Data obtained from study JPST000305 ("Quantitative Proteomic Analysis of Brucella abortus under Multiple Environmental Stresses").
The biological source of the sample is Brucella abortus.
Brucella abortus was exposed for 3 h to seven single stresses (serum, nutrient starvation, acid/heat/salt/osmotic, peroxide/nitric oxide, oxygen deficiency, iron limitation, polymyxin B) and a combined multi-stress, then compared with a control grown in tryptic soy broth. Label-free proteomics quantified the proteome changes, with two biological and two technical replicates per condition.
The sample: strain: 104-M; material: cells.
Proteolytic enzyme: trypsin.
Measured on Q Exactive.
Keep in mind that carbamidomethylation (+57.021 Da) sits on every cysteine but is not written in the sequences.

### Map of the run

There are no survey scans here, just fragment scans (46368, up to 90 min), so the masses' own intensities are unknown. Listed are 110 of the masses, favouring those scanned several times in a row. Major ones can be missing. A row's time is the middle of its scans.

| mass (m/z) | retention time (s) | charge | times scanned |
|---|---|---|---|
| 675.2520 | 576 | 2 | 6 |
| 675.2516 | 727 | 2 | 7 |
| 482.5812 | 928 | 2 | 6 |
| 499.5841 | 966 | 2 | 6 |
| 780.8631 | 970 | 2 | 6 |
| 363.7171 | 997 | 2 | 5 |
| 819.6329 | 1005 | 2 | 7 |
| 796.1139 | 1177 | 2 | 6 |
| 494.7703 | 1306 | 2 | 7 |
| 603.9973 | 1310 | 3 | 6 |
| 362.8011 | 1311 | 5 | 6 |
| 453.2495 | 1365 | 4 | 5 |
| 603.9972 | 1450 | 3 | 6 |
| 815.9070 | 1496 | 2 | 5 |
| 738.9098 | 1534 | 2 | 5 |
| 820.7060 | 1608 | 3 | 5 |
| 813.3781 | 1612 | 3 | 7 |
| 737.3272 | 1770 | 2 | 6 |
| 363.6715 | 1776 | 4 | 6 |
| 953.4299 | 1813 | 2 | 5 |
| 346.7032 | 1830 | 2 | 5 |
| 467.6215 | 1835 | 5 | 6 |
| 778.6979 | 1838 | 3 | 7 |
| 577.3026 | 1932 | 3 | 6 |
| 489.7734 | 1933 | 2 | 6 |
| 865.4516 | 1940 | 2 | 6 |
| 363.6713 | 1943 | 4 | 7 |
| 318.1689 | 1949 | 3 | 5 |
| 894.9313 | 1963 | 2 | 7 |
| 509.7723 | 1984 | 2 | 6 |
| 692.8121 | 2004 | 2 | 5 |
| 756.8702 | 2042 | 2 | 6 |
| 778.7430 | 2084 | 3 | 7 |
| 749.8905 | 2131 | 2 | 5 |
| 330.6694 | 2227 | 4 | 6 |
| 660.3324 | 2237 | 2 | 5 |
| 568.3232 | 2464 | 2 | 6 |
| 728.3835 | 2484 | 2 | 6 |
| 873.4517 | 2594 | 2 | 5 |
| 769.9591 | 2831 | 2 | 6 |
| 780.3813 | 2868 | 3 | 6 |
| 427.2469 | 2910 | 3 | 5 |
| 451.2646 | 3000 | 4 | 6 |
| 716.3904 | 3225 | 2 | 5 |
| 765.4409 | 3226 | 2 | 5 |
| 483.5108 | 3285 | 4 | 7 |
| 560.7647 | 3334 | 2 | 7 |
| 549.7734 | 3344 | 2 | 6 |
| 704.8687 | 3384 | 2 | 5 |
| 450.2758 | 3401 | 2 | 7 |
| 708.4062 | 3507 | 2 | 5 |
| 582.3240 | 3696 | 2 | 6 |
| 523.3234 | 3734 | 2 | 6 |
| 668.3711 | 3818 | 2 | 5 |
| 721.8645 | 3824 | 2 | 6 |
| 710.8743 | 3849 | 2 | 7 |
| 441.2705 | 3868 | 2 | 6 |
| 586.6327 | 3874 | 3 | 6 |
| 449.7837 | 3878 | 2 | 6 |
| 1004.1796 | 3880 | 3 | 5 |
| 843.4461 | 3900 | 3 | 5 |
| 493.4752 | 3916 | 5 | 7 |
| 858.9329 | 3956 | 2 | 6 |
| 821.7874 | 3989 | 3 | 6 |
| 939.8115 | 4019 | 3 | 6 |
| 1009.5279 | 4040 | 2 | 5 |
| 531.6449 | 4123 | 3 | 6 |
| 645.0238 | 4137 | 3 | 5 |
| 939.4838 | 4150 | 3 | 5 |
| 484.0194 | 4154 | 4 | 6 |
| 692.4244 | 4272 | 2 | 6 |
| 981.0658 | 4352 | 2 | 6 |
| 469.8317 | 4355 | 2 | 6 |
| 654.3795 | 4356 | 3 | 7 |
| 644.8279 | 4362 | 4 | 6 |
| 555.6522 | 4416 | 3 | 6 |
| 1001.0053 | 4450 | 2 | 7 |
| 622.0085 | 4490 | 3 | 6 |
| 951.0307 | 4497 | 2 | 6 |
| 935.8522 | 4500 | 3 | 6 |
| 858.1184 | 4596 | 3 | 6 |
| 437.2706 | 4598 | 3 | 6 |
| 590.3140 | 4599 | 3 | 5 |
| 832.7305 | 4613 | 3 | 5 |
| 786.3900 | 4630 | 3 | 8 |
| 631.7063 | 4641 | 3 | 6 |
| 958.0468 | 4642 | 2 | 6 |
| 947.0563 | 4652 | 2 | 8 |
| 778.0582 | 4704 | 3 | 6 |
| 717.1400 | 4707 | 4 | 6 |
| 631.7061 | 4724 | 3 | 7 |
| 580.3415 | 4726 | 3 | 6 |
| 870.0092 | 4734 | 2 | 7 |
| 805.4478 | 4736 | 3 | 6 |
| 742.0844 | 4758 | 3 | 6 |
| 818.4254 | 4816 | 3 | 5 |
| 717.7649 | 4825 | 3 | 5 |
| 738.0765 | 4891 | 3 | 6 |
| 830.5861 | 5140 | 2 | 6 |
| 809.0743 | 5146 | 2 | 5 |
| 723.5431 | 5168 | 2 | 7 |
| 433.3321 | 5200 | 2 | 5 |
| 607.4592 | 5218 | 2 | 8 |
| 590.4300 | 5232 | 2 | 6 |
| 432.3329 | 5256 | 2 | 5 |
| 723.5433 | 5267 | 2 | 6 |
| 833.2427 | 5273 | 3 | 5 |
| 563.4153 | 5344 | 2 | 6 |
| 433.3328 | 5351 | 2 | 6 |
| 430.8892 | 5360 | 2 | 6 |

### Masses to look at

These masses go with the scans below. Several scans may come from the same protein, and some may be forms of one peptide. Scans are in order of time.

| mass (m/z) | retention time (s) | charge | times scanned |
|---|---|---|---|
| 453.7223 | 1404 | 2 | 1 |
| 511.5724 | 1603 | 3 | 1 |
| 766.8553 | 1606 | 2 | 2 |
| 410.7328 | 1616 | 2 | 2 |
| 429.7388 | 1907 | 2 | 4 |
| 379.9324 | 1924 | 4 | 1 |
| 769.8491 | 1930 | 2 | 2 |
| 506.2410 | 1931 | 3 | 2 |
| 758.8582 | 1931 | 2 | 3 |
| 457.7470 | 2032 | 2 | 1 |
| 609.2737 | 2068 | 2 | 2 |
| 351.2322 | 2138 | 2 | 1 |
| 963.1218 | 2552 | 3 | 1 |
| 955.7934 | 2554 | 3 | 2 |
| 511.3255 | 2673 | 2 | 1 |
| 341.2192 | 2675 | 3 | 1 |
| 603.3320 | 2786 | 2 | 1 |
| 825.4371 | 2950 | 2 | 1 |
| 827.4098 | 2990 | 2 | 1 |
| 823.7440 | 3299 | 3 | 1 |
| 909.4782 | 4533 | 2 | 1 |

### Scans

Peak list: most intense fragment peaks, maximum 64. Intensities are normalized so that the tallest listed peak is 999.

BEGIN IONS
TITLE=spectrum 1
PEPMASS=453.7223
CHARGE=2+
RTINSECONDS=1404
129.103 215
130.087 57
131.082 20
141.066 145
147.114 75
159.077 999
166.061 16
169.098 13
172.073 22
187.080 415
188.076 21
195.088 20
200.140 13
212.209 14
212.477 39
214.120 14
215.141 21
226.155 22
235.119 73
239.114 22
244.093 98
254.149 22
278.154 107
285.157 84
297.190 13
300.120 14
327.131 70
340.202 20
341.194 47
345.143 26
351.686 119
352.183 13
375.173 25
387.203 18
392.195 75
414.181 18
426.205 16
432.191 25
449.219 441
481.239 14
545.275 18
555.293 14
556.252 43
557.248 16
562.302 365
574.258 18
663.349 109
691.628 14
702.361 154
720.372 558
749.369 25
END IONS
Leading candidate: DAGTLGNMK
How sure: 0.99
Protein: Antifreeze protein (BruAb1_0651, Q57EA8)
Marked peaks: 147.114 [y1], 278.154 [y2], 392.195 [y3], 449.219 [y4], 562.302 [y5], 663.349 [y6], 720.372 [y7], 244.093 [b3], 345.143 [b4], 129.103 [y1-H2O], 130.087 [y1-NH3], 375.173 [y3-NH3], 432.191 [y4-NH3], 545.275 [y5-NH3], 702.361 [y7-H2O], 351.686 [y7-H2O^2+], 387.203 [y8-H2O^2+], 327.131 [b4-H2O], 159.077 [a2], 172.073 [GN internal], 215.141 [TL internal], 285.157 [LGN internal]

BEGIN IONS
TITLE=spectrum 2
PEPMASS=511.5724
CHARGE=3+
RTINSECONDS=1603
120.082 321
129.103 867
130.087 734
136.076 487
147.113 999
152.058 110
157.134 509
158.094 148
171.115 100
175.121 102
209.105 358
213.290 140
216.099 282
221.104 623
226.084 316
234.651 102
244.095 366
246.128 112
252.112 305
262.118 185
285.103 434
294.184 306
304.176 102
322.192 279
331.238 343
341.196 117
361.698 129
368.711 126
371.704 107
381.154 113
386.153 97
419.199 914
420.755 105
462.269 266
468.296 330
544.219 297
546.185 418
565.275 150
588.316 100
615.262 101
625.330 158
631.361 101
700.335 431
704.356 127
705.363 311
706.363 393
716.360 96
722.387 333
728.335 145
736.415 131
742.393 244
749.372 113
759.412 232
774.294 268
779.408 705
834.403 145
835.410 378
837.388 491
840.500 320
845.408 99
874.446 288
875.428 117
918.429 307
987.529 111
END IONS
Leading candidate: M[+15.9949]HTCLDQYHALK
How sure: 0.98
Protein: Antifreeze protein (BruAb1_0651, Q57EA8)
Marked peaks: 147.113 [y1], 331.238 [y3], 468.296 [y4], 234.651 [y4^2+], 631.361 [y5], 759.412 [y6], 874.446 [y7], 987.529 [y8], 285.103 [b2], 386.153 [b3], 546.185 [b4], 774.294 [b6], 129.103 [y1-H2O], 130.087 [y1-NH3], 742.393 [y6-NH3], 371.704 [y6-NH3^2+], 565.275 [y9-H2O^2+], 221.104 [b2-CH4SO], 544.219 [DQYH internal], 136.076 [imm Y]
Probably mixed in: ALHNEYFK [z=2] - 294.184 [y2], 322.192 [b3], 700.335 [y5], 728.335 [b6], 837.388 [y6]

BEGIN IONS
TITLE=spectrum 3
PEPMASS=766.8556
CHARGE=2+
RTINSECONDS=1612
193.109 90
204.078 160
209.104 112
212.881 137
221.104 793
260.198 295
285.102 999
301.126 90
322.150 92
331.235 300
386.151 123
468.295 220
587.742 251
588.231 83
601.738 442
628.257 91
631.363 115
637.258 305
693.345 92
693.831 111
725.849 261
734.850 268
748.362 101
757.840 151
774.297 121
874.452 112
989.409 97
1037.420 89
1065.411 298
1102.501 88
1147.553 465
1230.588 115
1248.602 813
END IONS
Same neutral mass as scan 2, at another charge and at about the same time. Recurring here: scan 2's b2, b3, b6, y3, y4, y5 and y7.
Leading candidate: M[+15.9949]HTCLDQYHALK
How sure: 0.99
Protein: Antifreeze protein (BruAb1_0651, Q57EA8)
Marked peaks: 260.198 [y2], 331.235 [y3], 468.295 [y4], 631.363 [y5], 874.452 [y7], 1147.553 [y9], 1248.602 [y10], 693.345 [y11^2+], 285.102 [b2], 386.151 [b3], 774.297 [b6], 1065.411 [b8], 601.738 [b9^2+], 637.258 [b10^2+], 1230.588 [y10-H2O], 221.104 [b2-CH4SO], 322.150 [b3-CH4SO], 628.257 [b10-H2O^2+], 1037.420 [a8], 757.840 [precursor-H2O^2+], 209.104 [HA internal]

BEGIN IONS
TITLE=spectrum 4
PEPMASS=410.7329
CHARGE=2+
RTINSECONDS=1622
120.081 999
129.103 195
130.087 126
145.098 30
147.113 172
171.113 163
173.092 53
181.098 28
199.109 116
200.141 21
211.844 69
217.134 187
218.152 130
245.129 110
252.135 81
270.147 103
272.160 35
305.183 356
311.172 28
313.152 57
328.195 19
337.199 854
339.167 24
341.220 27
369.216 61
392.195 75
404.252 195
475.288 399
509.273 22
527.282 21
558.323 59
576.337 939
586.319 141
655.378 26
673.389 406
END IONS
Leading candidate: FPTAVSAK
How sure: 0.99
Protein: Antifreeze protein (BruAb1_0651, Q57EA8)
Marked peaks: 147.113 [y1], 218.152 [y2], 305.183 [y3], 404.252 [y4], 475.288 [y5], 576.337 [y6], 673.389 [y7], 337.199 [y7^2+], 245.129 [b2], 129.103 [y1-H2O], 130.087 [y1-NH3], 200.141 [y2-H2O], 558.323 [y6-H2O], 655.378 [y7-H2O], 328.195 [y7-H2O^2+], 217.134 [a2], 145.098 [TA-CO internal], 171.113 [AV internal], 173.092 [TA internal], 181.098 [PT-H2O internal], 199.109 [PT internal], 252.135 [PTA-H2O internal], 270.147 [PTA internal], 272.160 [TAV internal], 369.216 [PTAV internal], 527.282 [PTAVSA internal], 120.081 [imm F]

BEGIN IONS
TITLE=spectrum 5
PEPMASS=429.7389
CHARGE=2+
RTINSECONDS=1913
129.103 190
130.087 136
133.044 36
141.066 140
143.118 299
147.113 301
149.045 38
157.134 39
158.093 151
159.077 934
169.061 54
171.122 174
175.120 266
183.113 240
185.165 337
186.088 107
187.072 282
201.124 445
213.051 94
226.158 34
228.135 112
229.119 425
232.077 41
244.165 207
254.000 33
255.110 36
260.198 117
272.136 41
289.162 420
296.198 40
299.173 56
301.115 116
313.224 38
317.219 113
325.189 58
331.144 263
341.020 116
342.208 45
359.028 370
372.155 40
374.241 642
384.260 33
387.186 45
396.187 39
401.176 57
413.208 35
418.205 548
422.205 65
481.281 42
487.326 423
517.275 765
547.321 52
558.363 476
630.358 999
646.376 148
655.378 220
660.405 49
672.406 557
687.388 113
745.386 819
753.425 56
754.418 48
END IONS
Leading candidate: DANALGGLK
How sure: 0.99
Protein: Antifreeze protein (BruAb1_0651, Q57EA8)
Marked peaks: 147.113 [y1], 260.198 [y2], 317.219 [y3], 374.241 [y4], 487.326 [y5], 244.165 [y5^2+], 558.363 [y6], 672.406 [y7], 187.072 [b2], 301.115 [b3], 372.155 [b4], 129.103 [y1-H2O], 130.087 [y1-NH3], 655.378 [y7-NH3], 169.061 [b2-H2O], 159.077 [a2], 228.135 [LGG internal], 299.173 [NAL internal]
Probably mixed in: LDLVENR [z=2] - 175.120 [y1], 229.119 [b2], 289.162 [y2], 418.205 [y3], 517.275 [y4], 630.358 [y5], 745.386 [y6]

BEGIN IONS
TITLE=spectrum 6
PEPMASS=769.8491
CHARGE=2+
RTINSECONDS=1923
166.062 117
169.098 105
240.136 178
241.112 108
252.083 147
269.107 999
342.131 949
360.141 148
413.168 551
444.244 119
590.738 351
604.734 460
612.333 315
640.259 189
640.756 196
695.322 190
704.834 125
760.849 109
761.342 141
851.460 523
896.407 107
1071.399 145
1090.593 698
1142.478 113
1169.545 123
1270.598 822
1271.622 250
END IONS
Against scan 3, the neutral mass is about 5.99 Da heavier. Shifted by that mass, divided by the ion's charge: that scan's b8 to 1071.399, b9^2+ to 604.734, b10^2+ to 640.259.
Leading candidate: MHTCLDQYHALK with a sodium ion in place of a proton (+21.982 Da) (unlocalised)
How sure: 0.90
Protein: Antifreeze protein (BruAb1_0651, Q57EA8)
Marked peaks: 896.407 [y7], 1169.545 [y9], 1270.598 [y10], 269.107 [b2], 1071.399 [b8], 604.734 [b9^2+], 640.259 [b10^2+], 695.322 [y11-H2O^2+], 241.112 [a2], 760.849 [precursor-H2O^2+], 761.342 [precursor-NH3^2+], 640.756 [b10^2+ isotope]

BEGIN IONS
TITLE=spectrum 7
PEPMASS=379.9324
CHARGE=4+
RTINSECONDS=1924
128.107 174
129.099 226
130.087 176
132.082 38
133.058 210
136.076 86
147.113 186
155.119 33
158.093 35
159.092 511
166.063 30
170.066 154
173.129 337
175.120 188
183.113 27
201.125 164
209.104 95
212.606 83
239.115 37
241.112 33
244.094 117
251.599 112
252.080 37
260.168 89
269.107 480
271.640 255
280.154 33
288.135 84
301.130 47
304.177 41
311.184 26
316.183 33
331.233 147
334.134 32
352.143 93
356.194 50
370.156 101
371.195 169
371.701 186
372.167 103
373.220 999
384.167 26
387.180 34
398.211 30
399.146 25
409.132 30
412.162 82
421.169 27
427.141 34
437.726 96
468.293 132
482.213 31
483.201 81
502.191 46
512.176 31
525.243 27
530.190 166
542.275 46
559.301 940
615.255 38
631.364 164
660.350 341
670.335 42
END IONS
Relative to scan 2, the neutral mass is about 15.99 Da lighter. Shared peaks include that scan's y1, y3, y4 and y5. Shifted by that mass: that scan's b2 to 269.107, b3 to 370.156, b4 to 530.190.
Leading candidate: MHTCLDQYHALK
How sure: 0.99
Protein: Antifreeze protein (BruAb1_0651, Q57EA8)
Marked peaks: 147.113 [y1], 331.233 [y3], 468.293 [y4], 631.364 [y5], 316.183 [y5^2+], 437.726 [y7^2+], 269.107 [b2], 370.156 [b3], 530.190 [b4], 130.087 [y1-NH3], 371.701 [y6-NH3^2+], 352.143 [b3-H2O], 512.176 [b4-H2O], 241.112 [a2], 502.191 [a4], 372.167 [YHA internal], 399.146 [HTC internal], 136.076 [imm Y]

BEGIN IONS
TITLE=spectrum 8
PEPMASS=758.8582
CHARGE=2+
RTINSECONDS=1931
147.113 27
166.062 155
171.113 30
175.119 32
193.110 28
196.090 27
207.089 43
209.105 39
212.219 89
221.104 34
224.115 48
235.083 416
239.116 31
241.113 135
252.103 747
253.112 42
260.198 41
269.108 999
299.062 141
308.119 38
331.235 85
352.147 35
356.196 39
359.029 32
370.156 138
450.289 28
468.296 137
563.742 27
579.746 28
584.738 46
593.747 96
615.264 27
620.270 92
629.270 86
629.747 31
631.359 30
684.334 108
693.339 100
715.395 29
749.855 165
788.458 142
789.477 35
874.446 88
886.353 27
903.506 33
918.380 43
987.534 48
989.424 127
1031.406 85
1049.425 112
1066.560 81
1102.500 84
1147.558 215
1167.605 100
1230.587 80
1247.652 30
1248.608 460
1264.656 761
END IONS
The same neutral mass as scan 7, at another charge and at about the same time. The peaks in common include scan 7's b2, b3, y1, y3, y4 and y5.
Leading candidate: MHTCLDQYHALK
How sure: 0.99
Protein: Antifreeze protein (BruAb1_0651, Q57EA8)
Marked peaks: 147.113 [y1], 260.198 [y2], 331.235 [y3], 468.296 [y4], 631.359 [y5], 874.446 [y7], 987.534 [y8], 1147.558 [y9], 1248.608 [y10], 693.339 [y11^2+], 269.108 [b2], 370.156 [b3], 886.353 [b7], 1049.425 [b8], 593.747 [b9^2+], 629.270 [b10^2+], 1230.587 [y10-H2O], 684.334 [y11-H2O^2+], 352.147 [b3-H2O], 1031.406 [b8-H2O], 584.738 [b9-H2O^2+], 241.113 [a2], 749.855 [precursor-H2O^2+], 209.105 [HA internal], 221.104 [HT-H2O internal], 239.116 [HT internal]

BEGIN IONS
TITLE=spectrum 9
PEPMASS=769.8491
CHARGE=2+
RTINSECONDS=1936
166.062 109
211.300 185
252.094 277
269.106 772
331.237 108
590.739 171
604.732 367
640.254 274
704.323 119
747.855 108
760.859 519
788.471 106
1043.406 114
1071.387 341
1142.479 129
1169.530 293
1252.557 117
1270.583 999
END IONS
Same precursor as scan 6 and at about the same time. The peaks in common include scan 6's b2, b8, b9^2+, b10^2+, y9 and y10.
Leading candidate: MHTCLDQYHALK with a sodium ion in place of a proton (+21.982 Da) (unlocalised)
How sure: 0.90
Protein: Antifreeze protein (BruAb1_0651, Q57EA8)
Marked peaks: 331.237 [y3], 1169.530 [y9], 1270.583 [y10], 704.323 [y11^2+], 269.106 [b2], 1071.387 [b8], 604.732 [b9^2+], 640.254 [b10^2+], 1252.557 [y10-H2O], 1043.406 [a8]

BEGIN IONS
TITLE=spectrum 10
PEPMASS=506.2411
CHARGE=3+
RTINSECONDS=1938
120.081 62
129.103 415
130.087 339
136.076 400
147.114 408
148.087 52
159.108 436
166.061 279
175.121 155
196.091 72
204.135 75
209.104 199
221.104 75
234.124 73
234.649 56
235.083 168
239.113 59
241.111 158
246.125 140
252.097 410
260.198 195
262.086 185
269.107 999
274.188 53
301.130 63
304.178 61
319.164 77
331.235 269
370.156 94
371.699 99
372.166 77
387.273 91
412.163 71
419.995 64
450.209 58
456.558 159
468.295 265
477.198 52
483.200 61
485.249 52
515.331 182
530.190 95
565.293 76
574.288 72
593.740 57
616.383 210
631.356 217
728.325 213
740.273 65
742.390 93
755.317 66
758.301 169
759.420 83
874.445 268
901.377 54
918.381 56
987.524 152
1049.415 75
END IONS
The same neutral mass as scan 8, in a different charge state and at about the same time. Recurring here: scan 8's b9^2+, y1, y2, y3, y4, y5, y7 and y8.
Leading candidate: MHTCLDQYHALK
How sure: 0.99
Protein: Antifreeze protein (BruAb1_0651, Q57EA8)
Marked peaks: 147.114 [y1], 260.198 [y2], 331.235 [y3], 468.295 [y4], 234.649 [y4^2+], 631.356 [y5], 759.420 [y6], 874.445 [y7], 987.524 [y8], 574.288 [y9^2+], 269.107 [b2], 370.156 [b3], 530.190 [b4], 758.301 [b6], 1049.415 [b8], 593.740 [b9^2+], 129.103 [y1-H2O], 130.087 [y1-NH3], 742.390 [y6-NH3], 371.699 [y6-NH3^2+], 740.273 [b6-H2O], 241.111 [a2], 209.104 [HA internal], 221.104 [HT-H2O internal], 239.113 [HT internal], 262.086 [TC internal], 301.130 [YH internal], 372.166 [YHA internal], 485.249 [YHAL internal], 136.076 [imm Y]

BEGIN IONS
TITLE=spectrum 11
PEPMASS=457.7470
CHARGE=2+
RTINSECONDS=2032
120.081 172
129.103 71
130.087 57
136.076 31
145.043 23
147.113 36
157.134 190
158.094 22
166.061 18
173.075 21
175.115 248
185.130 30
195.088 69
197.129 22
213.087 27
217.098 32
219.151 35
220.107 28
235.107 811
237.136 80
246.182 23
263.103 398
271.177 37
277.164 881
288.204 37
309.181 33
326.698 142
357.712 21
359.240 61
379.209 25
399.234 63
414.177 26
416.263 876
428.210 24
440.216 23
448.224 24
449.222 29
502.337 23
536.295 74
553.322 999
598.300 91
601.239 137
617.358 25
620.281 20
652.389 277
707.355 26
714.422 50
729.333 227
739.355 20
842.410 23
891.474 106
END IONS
Leading candidate: DFVHGALR
How sure: 0.99
Protein: Molybdopterin molybdenumtransferase (moeA, Q57CZ6)
Marked peaks: 288.204 [y2], 359.240 [y3], 416.263 [y4], 553.322 [y5], 277.164 [y5^2+], 652.389 [y6], 326.698 [y6^2+], 263.103 [b2], 158.094 [y1-NH3], 271.177 [y2-NH3], 399.234 [y4-NH3], 536.295 [y5-NH3], 235.107 [a2], 157.134 [AL-CO internal], 185.130 [AL internal], 195.088 [HG internal], 237.136 [VH internal], 379.209 [HGAL internal], 120.081 [imm F]

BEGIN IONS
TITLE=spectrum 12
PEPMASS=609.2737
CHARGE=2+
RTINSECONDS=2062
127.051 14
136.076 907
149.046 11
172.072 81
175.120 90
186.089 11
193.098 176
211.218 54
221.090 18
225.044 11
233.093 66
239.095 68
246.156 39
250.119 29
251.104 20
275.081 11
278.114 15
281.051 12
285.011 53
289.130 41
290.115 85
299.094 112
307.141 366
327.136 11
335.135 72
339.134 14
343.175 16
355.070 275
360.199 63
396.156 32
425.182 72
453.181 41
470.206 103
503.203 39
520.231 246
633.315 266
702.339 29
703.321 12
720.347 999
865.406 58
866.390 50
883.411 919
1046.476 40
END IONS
Leading candidate: GGGYYSLCNAR
How sure: 0.99
Protein: Antifreeze protein (BruAb1_0651, Q57EA8)
Marked peaks: 175.120 [y1], 246.156 [y2], 360.199 [y3], 520.231 [y4], 633.315 [y5], 720.347 [y6], 883.411 [y7], 1046.476 [y8], 172.072 [b3], 335.135 [b4], 343.175 [y3-NH3], 503.203 [y4-NH3], 702.339 [y6-H2O], 703.321 [y6-NH3], 865.406 [y7-H2O], 866.390 [y7-NH3], 307.141 [a4], 186.089 [NA internal], 193.098 [GY-CO internal], 221.090 [GY internal], 233.093 [YS-H2O internal], 251.104 [YS internal], 275.081 [CN internal], 278.114 [GGY internal], 327.136 [YY internal], 136.076 [imm Y]

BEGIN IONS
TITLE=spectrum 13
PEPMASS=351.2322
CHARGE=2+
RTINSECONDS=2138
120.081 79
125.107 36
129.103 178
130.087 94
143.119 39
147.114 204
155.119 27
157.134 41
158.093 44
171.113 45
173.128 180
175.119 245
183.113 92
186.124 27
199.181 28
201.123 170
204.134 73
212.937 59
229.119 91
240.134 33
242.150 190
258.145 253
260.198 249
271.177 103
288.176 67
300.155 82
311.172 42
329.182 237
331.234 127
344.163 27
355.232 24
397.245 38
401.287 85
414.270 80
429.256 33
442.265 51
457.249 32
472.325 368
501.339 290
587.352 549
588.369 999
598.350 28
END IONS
Leading candidate: LSGLALK
How sure: 0.99
Protein: Molybdopterin molybdenumtransferase (moeA, Q57CZ6)
Marked peaks: 147.114 [y1], 260.198 [y2], 331.234 [y3], 501.339 [y5], 588.369 [y6], 201.123 [b2], 258.145 [b3], 442.265 [b5], 129.103 [y1-H2O], 130.087 [y1-NH3], 183.113 [b2-H2O], 240.134 [b3-H2O], 173.128 [a2], 414.270 [a5], 143.119 [GL-CO internal], 171.113 [GL internal], 242.150 [GLA internal], 329.182 [SGLA internal], 355.232 [GLAL internal]

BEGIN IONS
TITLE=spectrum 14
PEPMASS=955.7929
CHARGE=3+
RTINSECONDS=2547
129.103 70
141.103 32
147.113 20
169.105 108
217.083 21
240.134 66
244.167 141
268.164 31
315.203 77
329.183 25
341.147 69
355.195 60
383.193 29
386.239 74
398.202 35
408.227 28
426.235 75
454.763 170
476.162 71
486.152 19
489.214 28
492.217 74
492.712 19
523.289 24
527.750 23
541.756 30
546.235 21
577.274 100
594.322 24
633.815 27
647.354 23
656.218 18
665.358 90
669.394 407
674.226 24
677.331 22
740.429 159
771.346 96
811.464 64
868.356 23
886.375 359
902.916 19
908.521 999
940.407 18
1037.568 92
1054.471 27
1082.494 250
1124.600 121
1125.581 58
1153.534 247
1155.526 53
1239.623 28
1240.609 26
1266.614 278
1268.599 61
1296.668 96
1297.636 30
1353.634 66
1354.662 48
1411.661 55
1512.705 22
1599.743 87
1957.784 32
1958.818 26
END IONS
Leading candidate: KAECGPGADPVALSTDGDSEPAAPSVAAPK
How sure: 0.99
Protein: Antifreeze protein (BruAb1_0651, Q57EA8)
Marked peaks: 147.113 [y1], 244.167 [y2], 315.203 [y3], 386.239 [y4], 669.394 [y7], 740.429 [y8], 811.464 [y9], 908.521 [y10], 454.763 [y10^2+], 1037.568 [y11], 1124.600 [y12], 1239.623 [y13], 1411.661 [y15], 1512.705 [y16], 1599.743 [y17], 329.183 [b3], 489.214 [b4], 546.235 [b5], 771.346 [b8], 886.375 [b9], 492.217 [b10^2+], 1082.494 [b11], 541.756 [b11^2+], 1153.534 [b12], 577.274 [b12^2+], 1266.614 [b13], 633.815 [b13^2+], 1353.634 [b14], 677.331 [b14^2+], 129.103 [y1-H2O], 868.356 [b9-H2O], 1054.471 [b22-H2O^2+], 217.083 [TD internal], 240.134 [PAA internal], 268.164 [PVA internal], 341.147 [PGAD internal], 355.195 [APSV internal], 383.193 [ADPV internal], 426.235 [PSVAA internal], 523.289 [PAAPSV internal]

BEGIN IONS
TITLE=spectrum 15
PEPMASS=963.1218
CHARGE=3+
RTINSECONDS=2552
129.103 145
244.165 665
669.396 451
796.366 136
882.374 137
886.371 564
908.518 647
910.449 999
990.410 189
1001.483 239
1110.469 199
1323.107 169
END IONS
Leading candidate: KAECGPGADPVALSTDGDSEPAAPSVAAPK plus a sodium ion in place of a proton (+21.982 Da), site not determined
How sure: 0.40
Protein: Antifreeze protein (BruAb1_0651, Q57EA8), if the peptide is right
Marked peaks: 244.165 [y2], 669.396 [y7], 908.518 [y10], 1001.483 [y21^2+], 886.371 [b9], 796.366 [b16^2+], 882.374 [b18^2+], 990.410 [b20^2+], 129.103 [y1-H2O]

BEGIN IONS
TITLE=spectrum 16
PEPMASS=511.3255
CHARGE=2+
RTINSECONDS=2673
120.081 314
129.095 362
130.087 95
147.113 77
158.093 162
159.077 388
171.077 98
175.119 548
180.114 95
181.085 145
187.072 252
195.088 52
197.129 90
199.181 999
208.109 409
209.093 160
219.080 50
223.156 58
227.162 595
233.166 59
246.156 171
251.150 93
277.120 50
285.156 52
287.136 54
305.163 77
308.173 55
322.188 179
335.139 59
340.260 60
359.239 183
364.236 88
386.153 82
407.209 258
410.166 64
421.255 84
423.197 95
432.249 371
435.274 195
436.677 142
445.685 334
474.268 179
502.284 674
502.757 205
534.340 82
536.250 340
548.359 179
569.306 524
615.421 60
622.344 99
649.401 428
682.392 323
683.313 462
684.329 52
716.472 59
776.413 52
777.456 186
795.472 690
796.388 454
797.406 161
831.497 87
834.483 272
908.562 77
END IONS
Leading candidate: LIILHGLDK
How sure: 0.99
Protein: Molybdopterin molybdenumtransferase (moeA, Q57CZ6)
Marked peaks: 147.113 [y1], 432.249 [y4], 569.306 [y5], 285.156 [y5^2+], 682.392 [y6], 795.472 [y7], 908.562 [y8], 340.260 [b3], 130.087 [y1-NH3], 777.456 [y7-H2O], 199.181 [a2], 308.173 [LHG internal], 364.236 [ILH internal], 421.255 [ILHG internal], 423.197 [HGLD internal]

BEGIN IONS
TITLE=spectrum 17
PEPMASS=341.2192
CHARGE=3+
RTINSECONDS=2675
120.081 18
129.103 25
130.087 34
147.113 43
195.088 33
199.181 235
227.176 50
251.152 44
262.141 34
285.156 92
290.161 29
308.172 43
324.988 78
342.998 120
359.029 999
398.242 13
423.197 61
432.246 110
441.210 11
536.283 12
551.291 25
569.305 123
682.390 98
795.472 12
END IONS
Same neutral mass as scan 16, in a different charge state and at about the same time. The peaks in common include scan 16's y1, y4, y5, y5^2+, y6 and y7.
Leading candidate: LIILHGLDK
How sure: 0.99
Protein: Molybdopterin molybdenumtransferase (moeA, Q57CZ6)
Marked peaks: 147.113 [y1], 262.141 [y2], 432.246 [y4], 569.305 [y5], 285.156 [y5^2+], 682.390 [y6], 795.472 [y7], 398.242 [y7^2+], 227.176 [b2], 129.103 [y1-H2O], 130.087 [y1-NH3], 551.291 [y5-H2O], 199.181 [a2], 308.172 [LHG internal], 423.197 [HGLD internal]

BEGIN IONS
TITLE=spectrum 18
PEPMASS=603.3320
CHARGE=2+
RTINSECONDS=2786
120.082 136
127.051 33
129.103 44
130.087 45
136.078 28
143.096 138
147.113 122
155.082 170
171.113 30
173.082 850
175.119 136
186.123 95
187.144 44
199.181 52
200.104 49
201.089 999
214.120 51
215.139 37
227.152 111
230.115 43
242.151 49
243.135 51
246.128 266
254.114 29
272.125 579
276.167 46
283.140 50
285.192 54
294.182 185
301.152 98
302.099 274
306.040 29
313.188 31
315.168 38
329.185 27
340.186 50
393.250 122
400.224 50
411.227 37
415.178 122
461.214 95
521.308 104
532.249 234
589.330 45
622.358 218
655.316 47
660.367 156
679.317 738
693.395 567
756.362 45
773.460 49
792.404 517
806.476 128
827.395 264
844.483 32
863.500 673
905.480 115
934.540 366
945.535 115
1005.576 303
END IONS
Leading candidate: AEAAGIATQVFK
How sure: 0.99
Protein: Phosphoribosylglycinamide formyltransferase (purN, Q57E31)
Marked peaks: 147.113 [y1], 294.182 [y2], 393.250 [y3], 521.308 [y4], 622.358 [y5], 693.395 [y6], 806.476 [y7], 863.500 [y8], 934.540 [y9], 1005.576 [y10], 201.089 [b2], 272.125 [b3], 129.103 [y1-H2O], 130.087 [y1-NH3], 254.114 [b3-H2O], 171.113 [GI internal], 200.104 [AAG internal], 230.115 [TQ internal], 242.151 [AGI internal], 283.140 [ATQ-H2O internal], 301.152 [ATQ internal], 313.188 [AAGI internal], 329.185 [TQV internal], 120.082 [imm F]
Probably mixed in: GDELLFANGDR [z=2] - 175.119 [y1], 302.099 [b3], 461.214 [y4], 532.249 [y5], 679.317 [y6], 792.404 [y7]

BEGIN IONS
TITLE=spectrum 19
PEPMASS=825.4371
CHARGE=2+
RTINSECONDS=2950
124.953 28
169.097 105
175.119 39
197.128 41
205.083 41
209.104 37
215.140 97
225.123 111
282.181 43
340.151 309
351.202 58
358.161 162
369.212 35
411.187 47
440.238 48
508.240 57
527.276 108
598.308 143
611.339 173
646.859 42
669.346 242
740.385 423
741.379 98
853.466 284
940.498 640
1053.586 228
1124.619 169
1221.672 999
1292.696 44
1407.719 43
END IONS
Leading candidate: ELDAPALSLAAASGHAR
How sure: 0.99
Protein: Molybdopterin molybdenumtransferase (moeA, Q57CZ6)
Marked peaks: 175.119 [y1], 440.238 [y4], 598.308 [y6], 669.346 [y7], 740.385 [y8], 853.466 [y9], 940.498 [y10], 1053.586 [y11], 1124.619 [y12], 1221.672 [y13], 611.339 [y13^2+], 646.859 [y14^2+], 358.161 [b3], 225.123 [b2-H2O], 340.151 [b3-H2O], 411.187 [b4-H2O], 508.240 [b5-H2O], 215.140 [a2], 169.097 [AP internal], 209.104 [HA internal], 282.181 [PAL internal], 369.212 [PALS internal]

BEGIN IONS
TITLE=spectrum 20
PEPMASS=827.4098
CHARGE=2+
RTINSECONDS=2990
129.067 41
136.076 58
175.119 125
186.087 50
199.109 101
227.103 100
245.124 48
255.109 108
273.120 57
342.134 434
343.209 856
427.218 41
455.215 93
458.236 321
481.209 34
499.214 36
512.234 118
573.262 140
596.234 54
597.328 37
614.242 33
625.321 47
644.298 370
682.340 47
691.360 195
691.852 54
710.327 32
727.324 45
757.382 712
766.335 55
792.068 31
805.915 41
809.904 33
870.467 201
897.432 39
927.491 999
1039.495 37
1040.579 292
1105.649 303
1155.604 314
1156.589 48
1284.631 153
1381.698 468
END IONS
Leading candidate: AGGSPEDLGIIADDPAR
How sure: 0.99
Protein: Molybdopterin molybdenumtransferase (moeA, Q57CZ6)
Marked peaks: 175.119 [y1], 343.209 [y3], 458.236 [y4], 573.262 [y5], 644.298 [y6], 757.382 [y7], 870.467 [y8], 927.491 [y9], 1040.579 [y10], 1155.604 [y11], 1284.631 [y12], 1381.698 [y13], 691.360 [y13^2+], 129.067 [b2], 186.087 [b3], 273.120 [b4], 499.214 [b6], 614.242 [b7], 727.324 [b8], 897.432 [b10], 427.218 [y8-NH3^2+], 682.340 [y13-H2O^2+], 255.109 [b4-H2O], 481.209 [b6-H2O], 596.234 [b7-H2O], 766.335 [b9-H2O], 245.124 [a4], 199.109 [PE-CO internal], 227.103 [PE internal], 455.215 [PEDL internal], 512.234 [PEDLG internal], 625.321 [PEDLGI internal]

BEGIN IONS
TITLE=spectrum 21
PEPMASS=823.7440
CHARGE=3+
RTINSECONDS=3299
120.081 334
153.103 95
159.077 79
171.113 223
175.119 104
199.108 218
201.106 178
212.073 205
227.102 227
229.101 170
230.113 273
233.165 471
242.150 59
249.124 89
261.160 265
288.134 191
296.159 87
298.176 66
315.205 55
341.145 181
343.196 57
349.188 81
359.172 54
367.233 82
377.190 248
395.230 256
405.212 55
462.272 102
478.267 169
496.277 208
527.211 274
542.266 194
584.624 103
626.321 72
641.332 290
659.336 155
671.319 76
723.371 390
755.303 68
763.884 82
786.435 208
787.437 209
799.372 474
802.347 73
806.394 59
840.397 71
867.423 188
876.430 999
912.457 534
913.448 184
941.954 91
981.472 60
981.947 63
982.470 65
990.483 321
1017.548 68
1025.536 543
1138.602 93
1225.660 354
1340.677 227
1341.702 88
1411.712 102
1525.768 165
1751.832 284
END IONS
Leading candidate: IFTGAPMPENADSIIIQEHTER
How sure: 0.99
Protein: Molybdopterin molybdenumtransferase (moeA, Q57CZ6)
Marked peaks: 175.119 [y1], 405.212 [y3], 542.266 [y4], 671.319 [y5], 799.372 [y6], 912.457 [y7], 1025.536 [y8], 1138.602 [y9], 1225.660 [y10], 1340.677 [y11], 1411.712 [y12], 1525.768 [y13], 1751.832 [y15], 876.430 [y15^2+], 941.954 [y16^2+], 990.483 [y17^2+], 261.160 [b2], 867.423 [y15-H2O^2+], 981.472 [y17-H2O^2+], 981.947 [y17-NH3^2+], 233.165 [a2], 159.077 [TG internal], 199.108 [PE-CO internal], 201.106 [PM-CO internal], 227.102 [PE internal], 229.101 [PM internal], 230.113 [TGA internal], 242.150 [IQ internal], 249.124 [FT internal], 341.145 [PEN internal], 527.211 [PENAD internal], 120.081 [imm F]

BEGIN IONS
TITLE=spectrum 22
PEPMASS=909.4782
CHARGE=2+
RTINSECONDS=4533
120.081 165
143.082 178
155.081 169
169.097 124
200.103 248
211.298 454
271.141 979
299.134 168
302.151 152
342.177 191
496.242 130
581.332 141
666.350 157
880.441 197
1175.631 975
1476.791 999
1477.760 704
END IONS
Leading candidate: AAQAPGFPAEIVAVFSDK
How sure: 0.90
Protein: Phosphoribosylglycinamide formyltransferase (purN, Q57E31)
Marked peaks: 666.350 [y6], 1175.631 [y11], 1476.791 [y14], 143.082 [b2], 271.141 [b3], 342.177 [b4], 155.081 [PG internal], 169.097 [AP internal], 200.103 [AQ internal], 302.151 [PGF internal], 581.332 [PAEIVA internal], 120.081 [imm F]

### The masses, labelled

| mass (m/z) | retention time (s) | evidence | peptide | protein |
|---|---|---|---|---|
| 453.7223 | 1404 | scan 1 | DAGTLGNMK | Antifreeze protein (Q57EA8) |
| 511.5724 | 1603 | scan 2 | M[+15.9949]HTCLDQYHALK | Antifreeze protein (Q57EA8) |
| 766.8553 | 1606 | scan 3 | M[+15.9949]HTCLDQYHALK | Antifreeze protein (Q57EA8) |
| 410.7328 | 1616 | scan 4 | FPTAVSAK | Antifreeze protein (Q57EA8) |
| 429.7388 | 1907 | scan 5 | DANALGGLK | Antifreeze protein (Q57EA8) |
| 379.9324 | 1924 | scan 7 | MHTCLDQYHALK | Antifreeze protein (Q57EA8) |
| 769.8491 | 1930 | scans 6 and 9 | MHTCLDQYHALK and a sodium ion in place of a proton (+21.982 Da), position not fixed by the fragments | Antifreeze protein (Q57EA8) |
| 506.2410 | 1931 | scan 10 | MHTCLDQYHALK | Antifreeze protein (Q57EA8) |
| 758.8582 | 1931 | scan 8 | MHTCLDQYHALK | Antifreeze protein (Q57EA8) |
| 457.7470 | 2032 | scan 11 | DFVHGALR | moeA |
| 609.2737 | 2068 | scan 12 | GGGYYSLCNAR | Antifreeze protein (Q57EA8) |
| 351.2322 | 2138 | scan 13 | LSGLALK | moeA |
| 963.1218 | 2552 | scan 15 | KAECGPGADPVALSTDGDSEPAAPSVAAPK + a sodium ion in place of a proton (+21.982 Da) (site open) (only a guess) | Antifreeze protein (Q57EA8), if the peptide is right |
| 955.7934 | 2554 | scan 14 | KAECGPGADPVALSTDGDSEPAAPSVAAPK | Antifreeze protein (Q57EA8) |
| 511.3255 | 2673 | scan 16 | LIILHGLDK | moeA |
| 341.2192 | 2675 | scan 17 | LIILHGLDK | moeA |
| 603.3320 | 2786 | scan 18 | AEAAGIATQVFK | purN |
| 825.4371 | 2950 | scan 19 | ELDAPALSLAAASGHAR | moeA |
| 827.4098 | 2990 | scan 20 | AGGSPEDLGIIADDPAR | moeA |
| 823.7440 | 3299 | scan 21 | IFTGAPMPENADSIIIQEHTER | moeA |
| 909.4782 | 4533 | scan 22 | AAQAPGFPAEIVAVFSDK | purN |

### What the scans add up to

- Scans 1, 2, 3, 4, 5, 6, 7, 8, 9, 10, 12 and 14: 6 peptides of Antifreeze protein (BruAb1_0651, Q57EA8). These scans cover residues 44-52, 125-154, 158-165, 176-196 and 201-211 of its 216 residues. Scan 15 may belong here too.
- Scans 11, 13, 16, 17, 19, 20 and 21: 6 peptides of Molybdopterin molybdenumtransferase (moeA, Q57CZ6). These scans cover residues 94-115, 120-128, 151-167, 212-228, 256-263 and 321-327 of its 404 residues.
- Scans 18 and 22: 2 peptides of Phosphoribosylglycinamide formyltransferase (purN, Q57E31). These scans cover residues 7-24 and 33-44 of its 189 residues.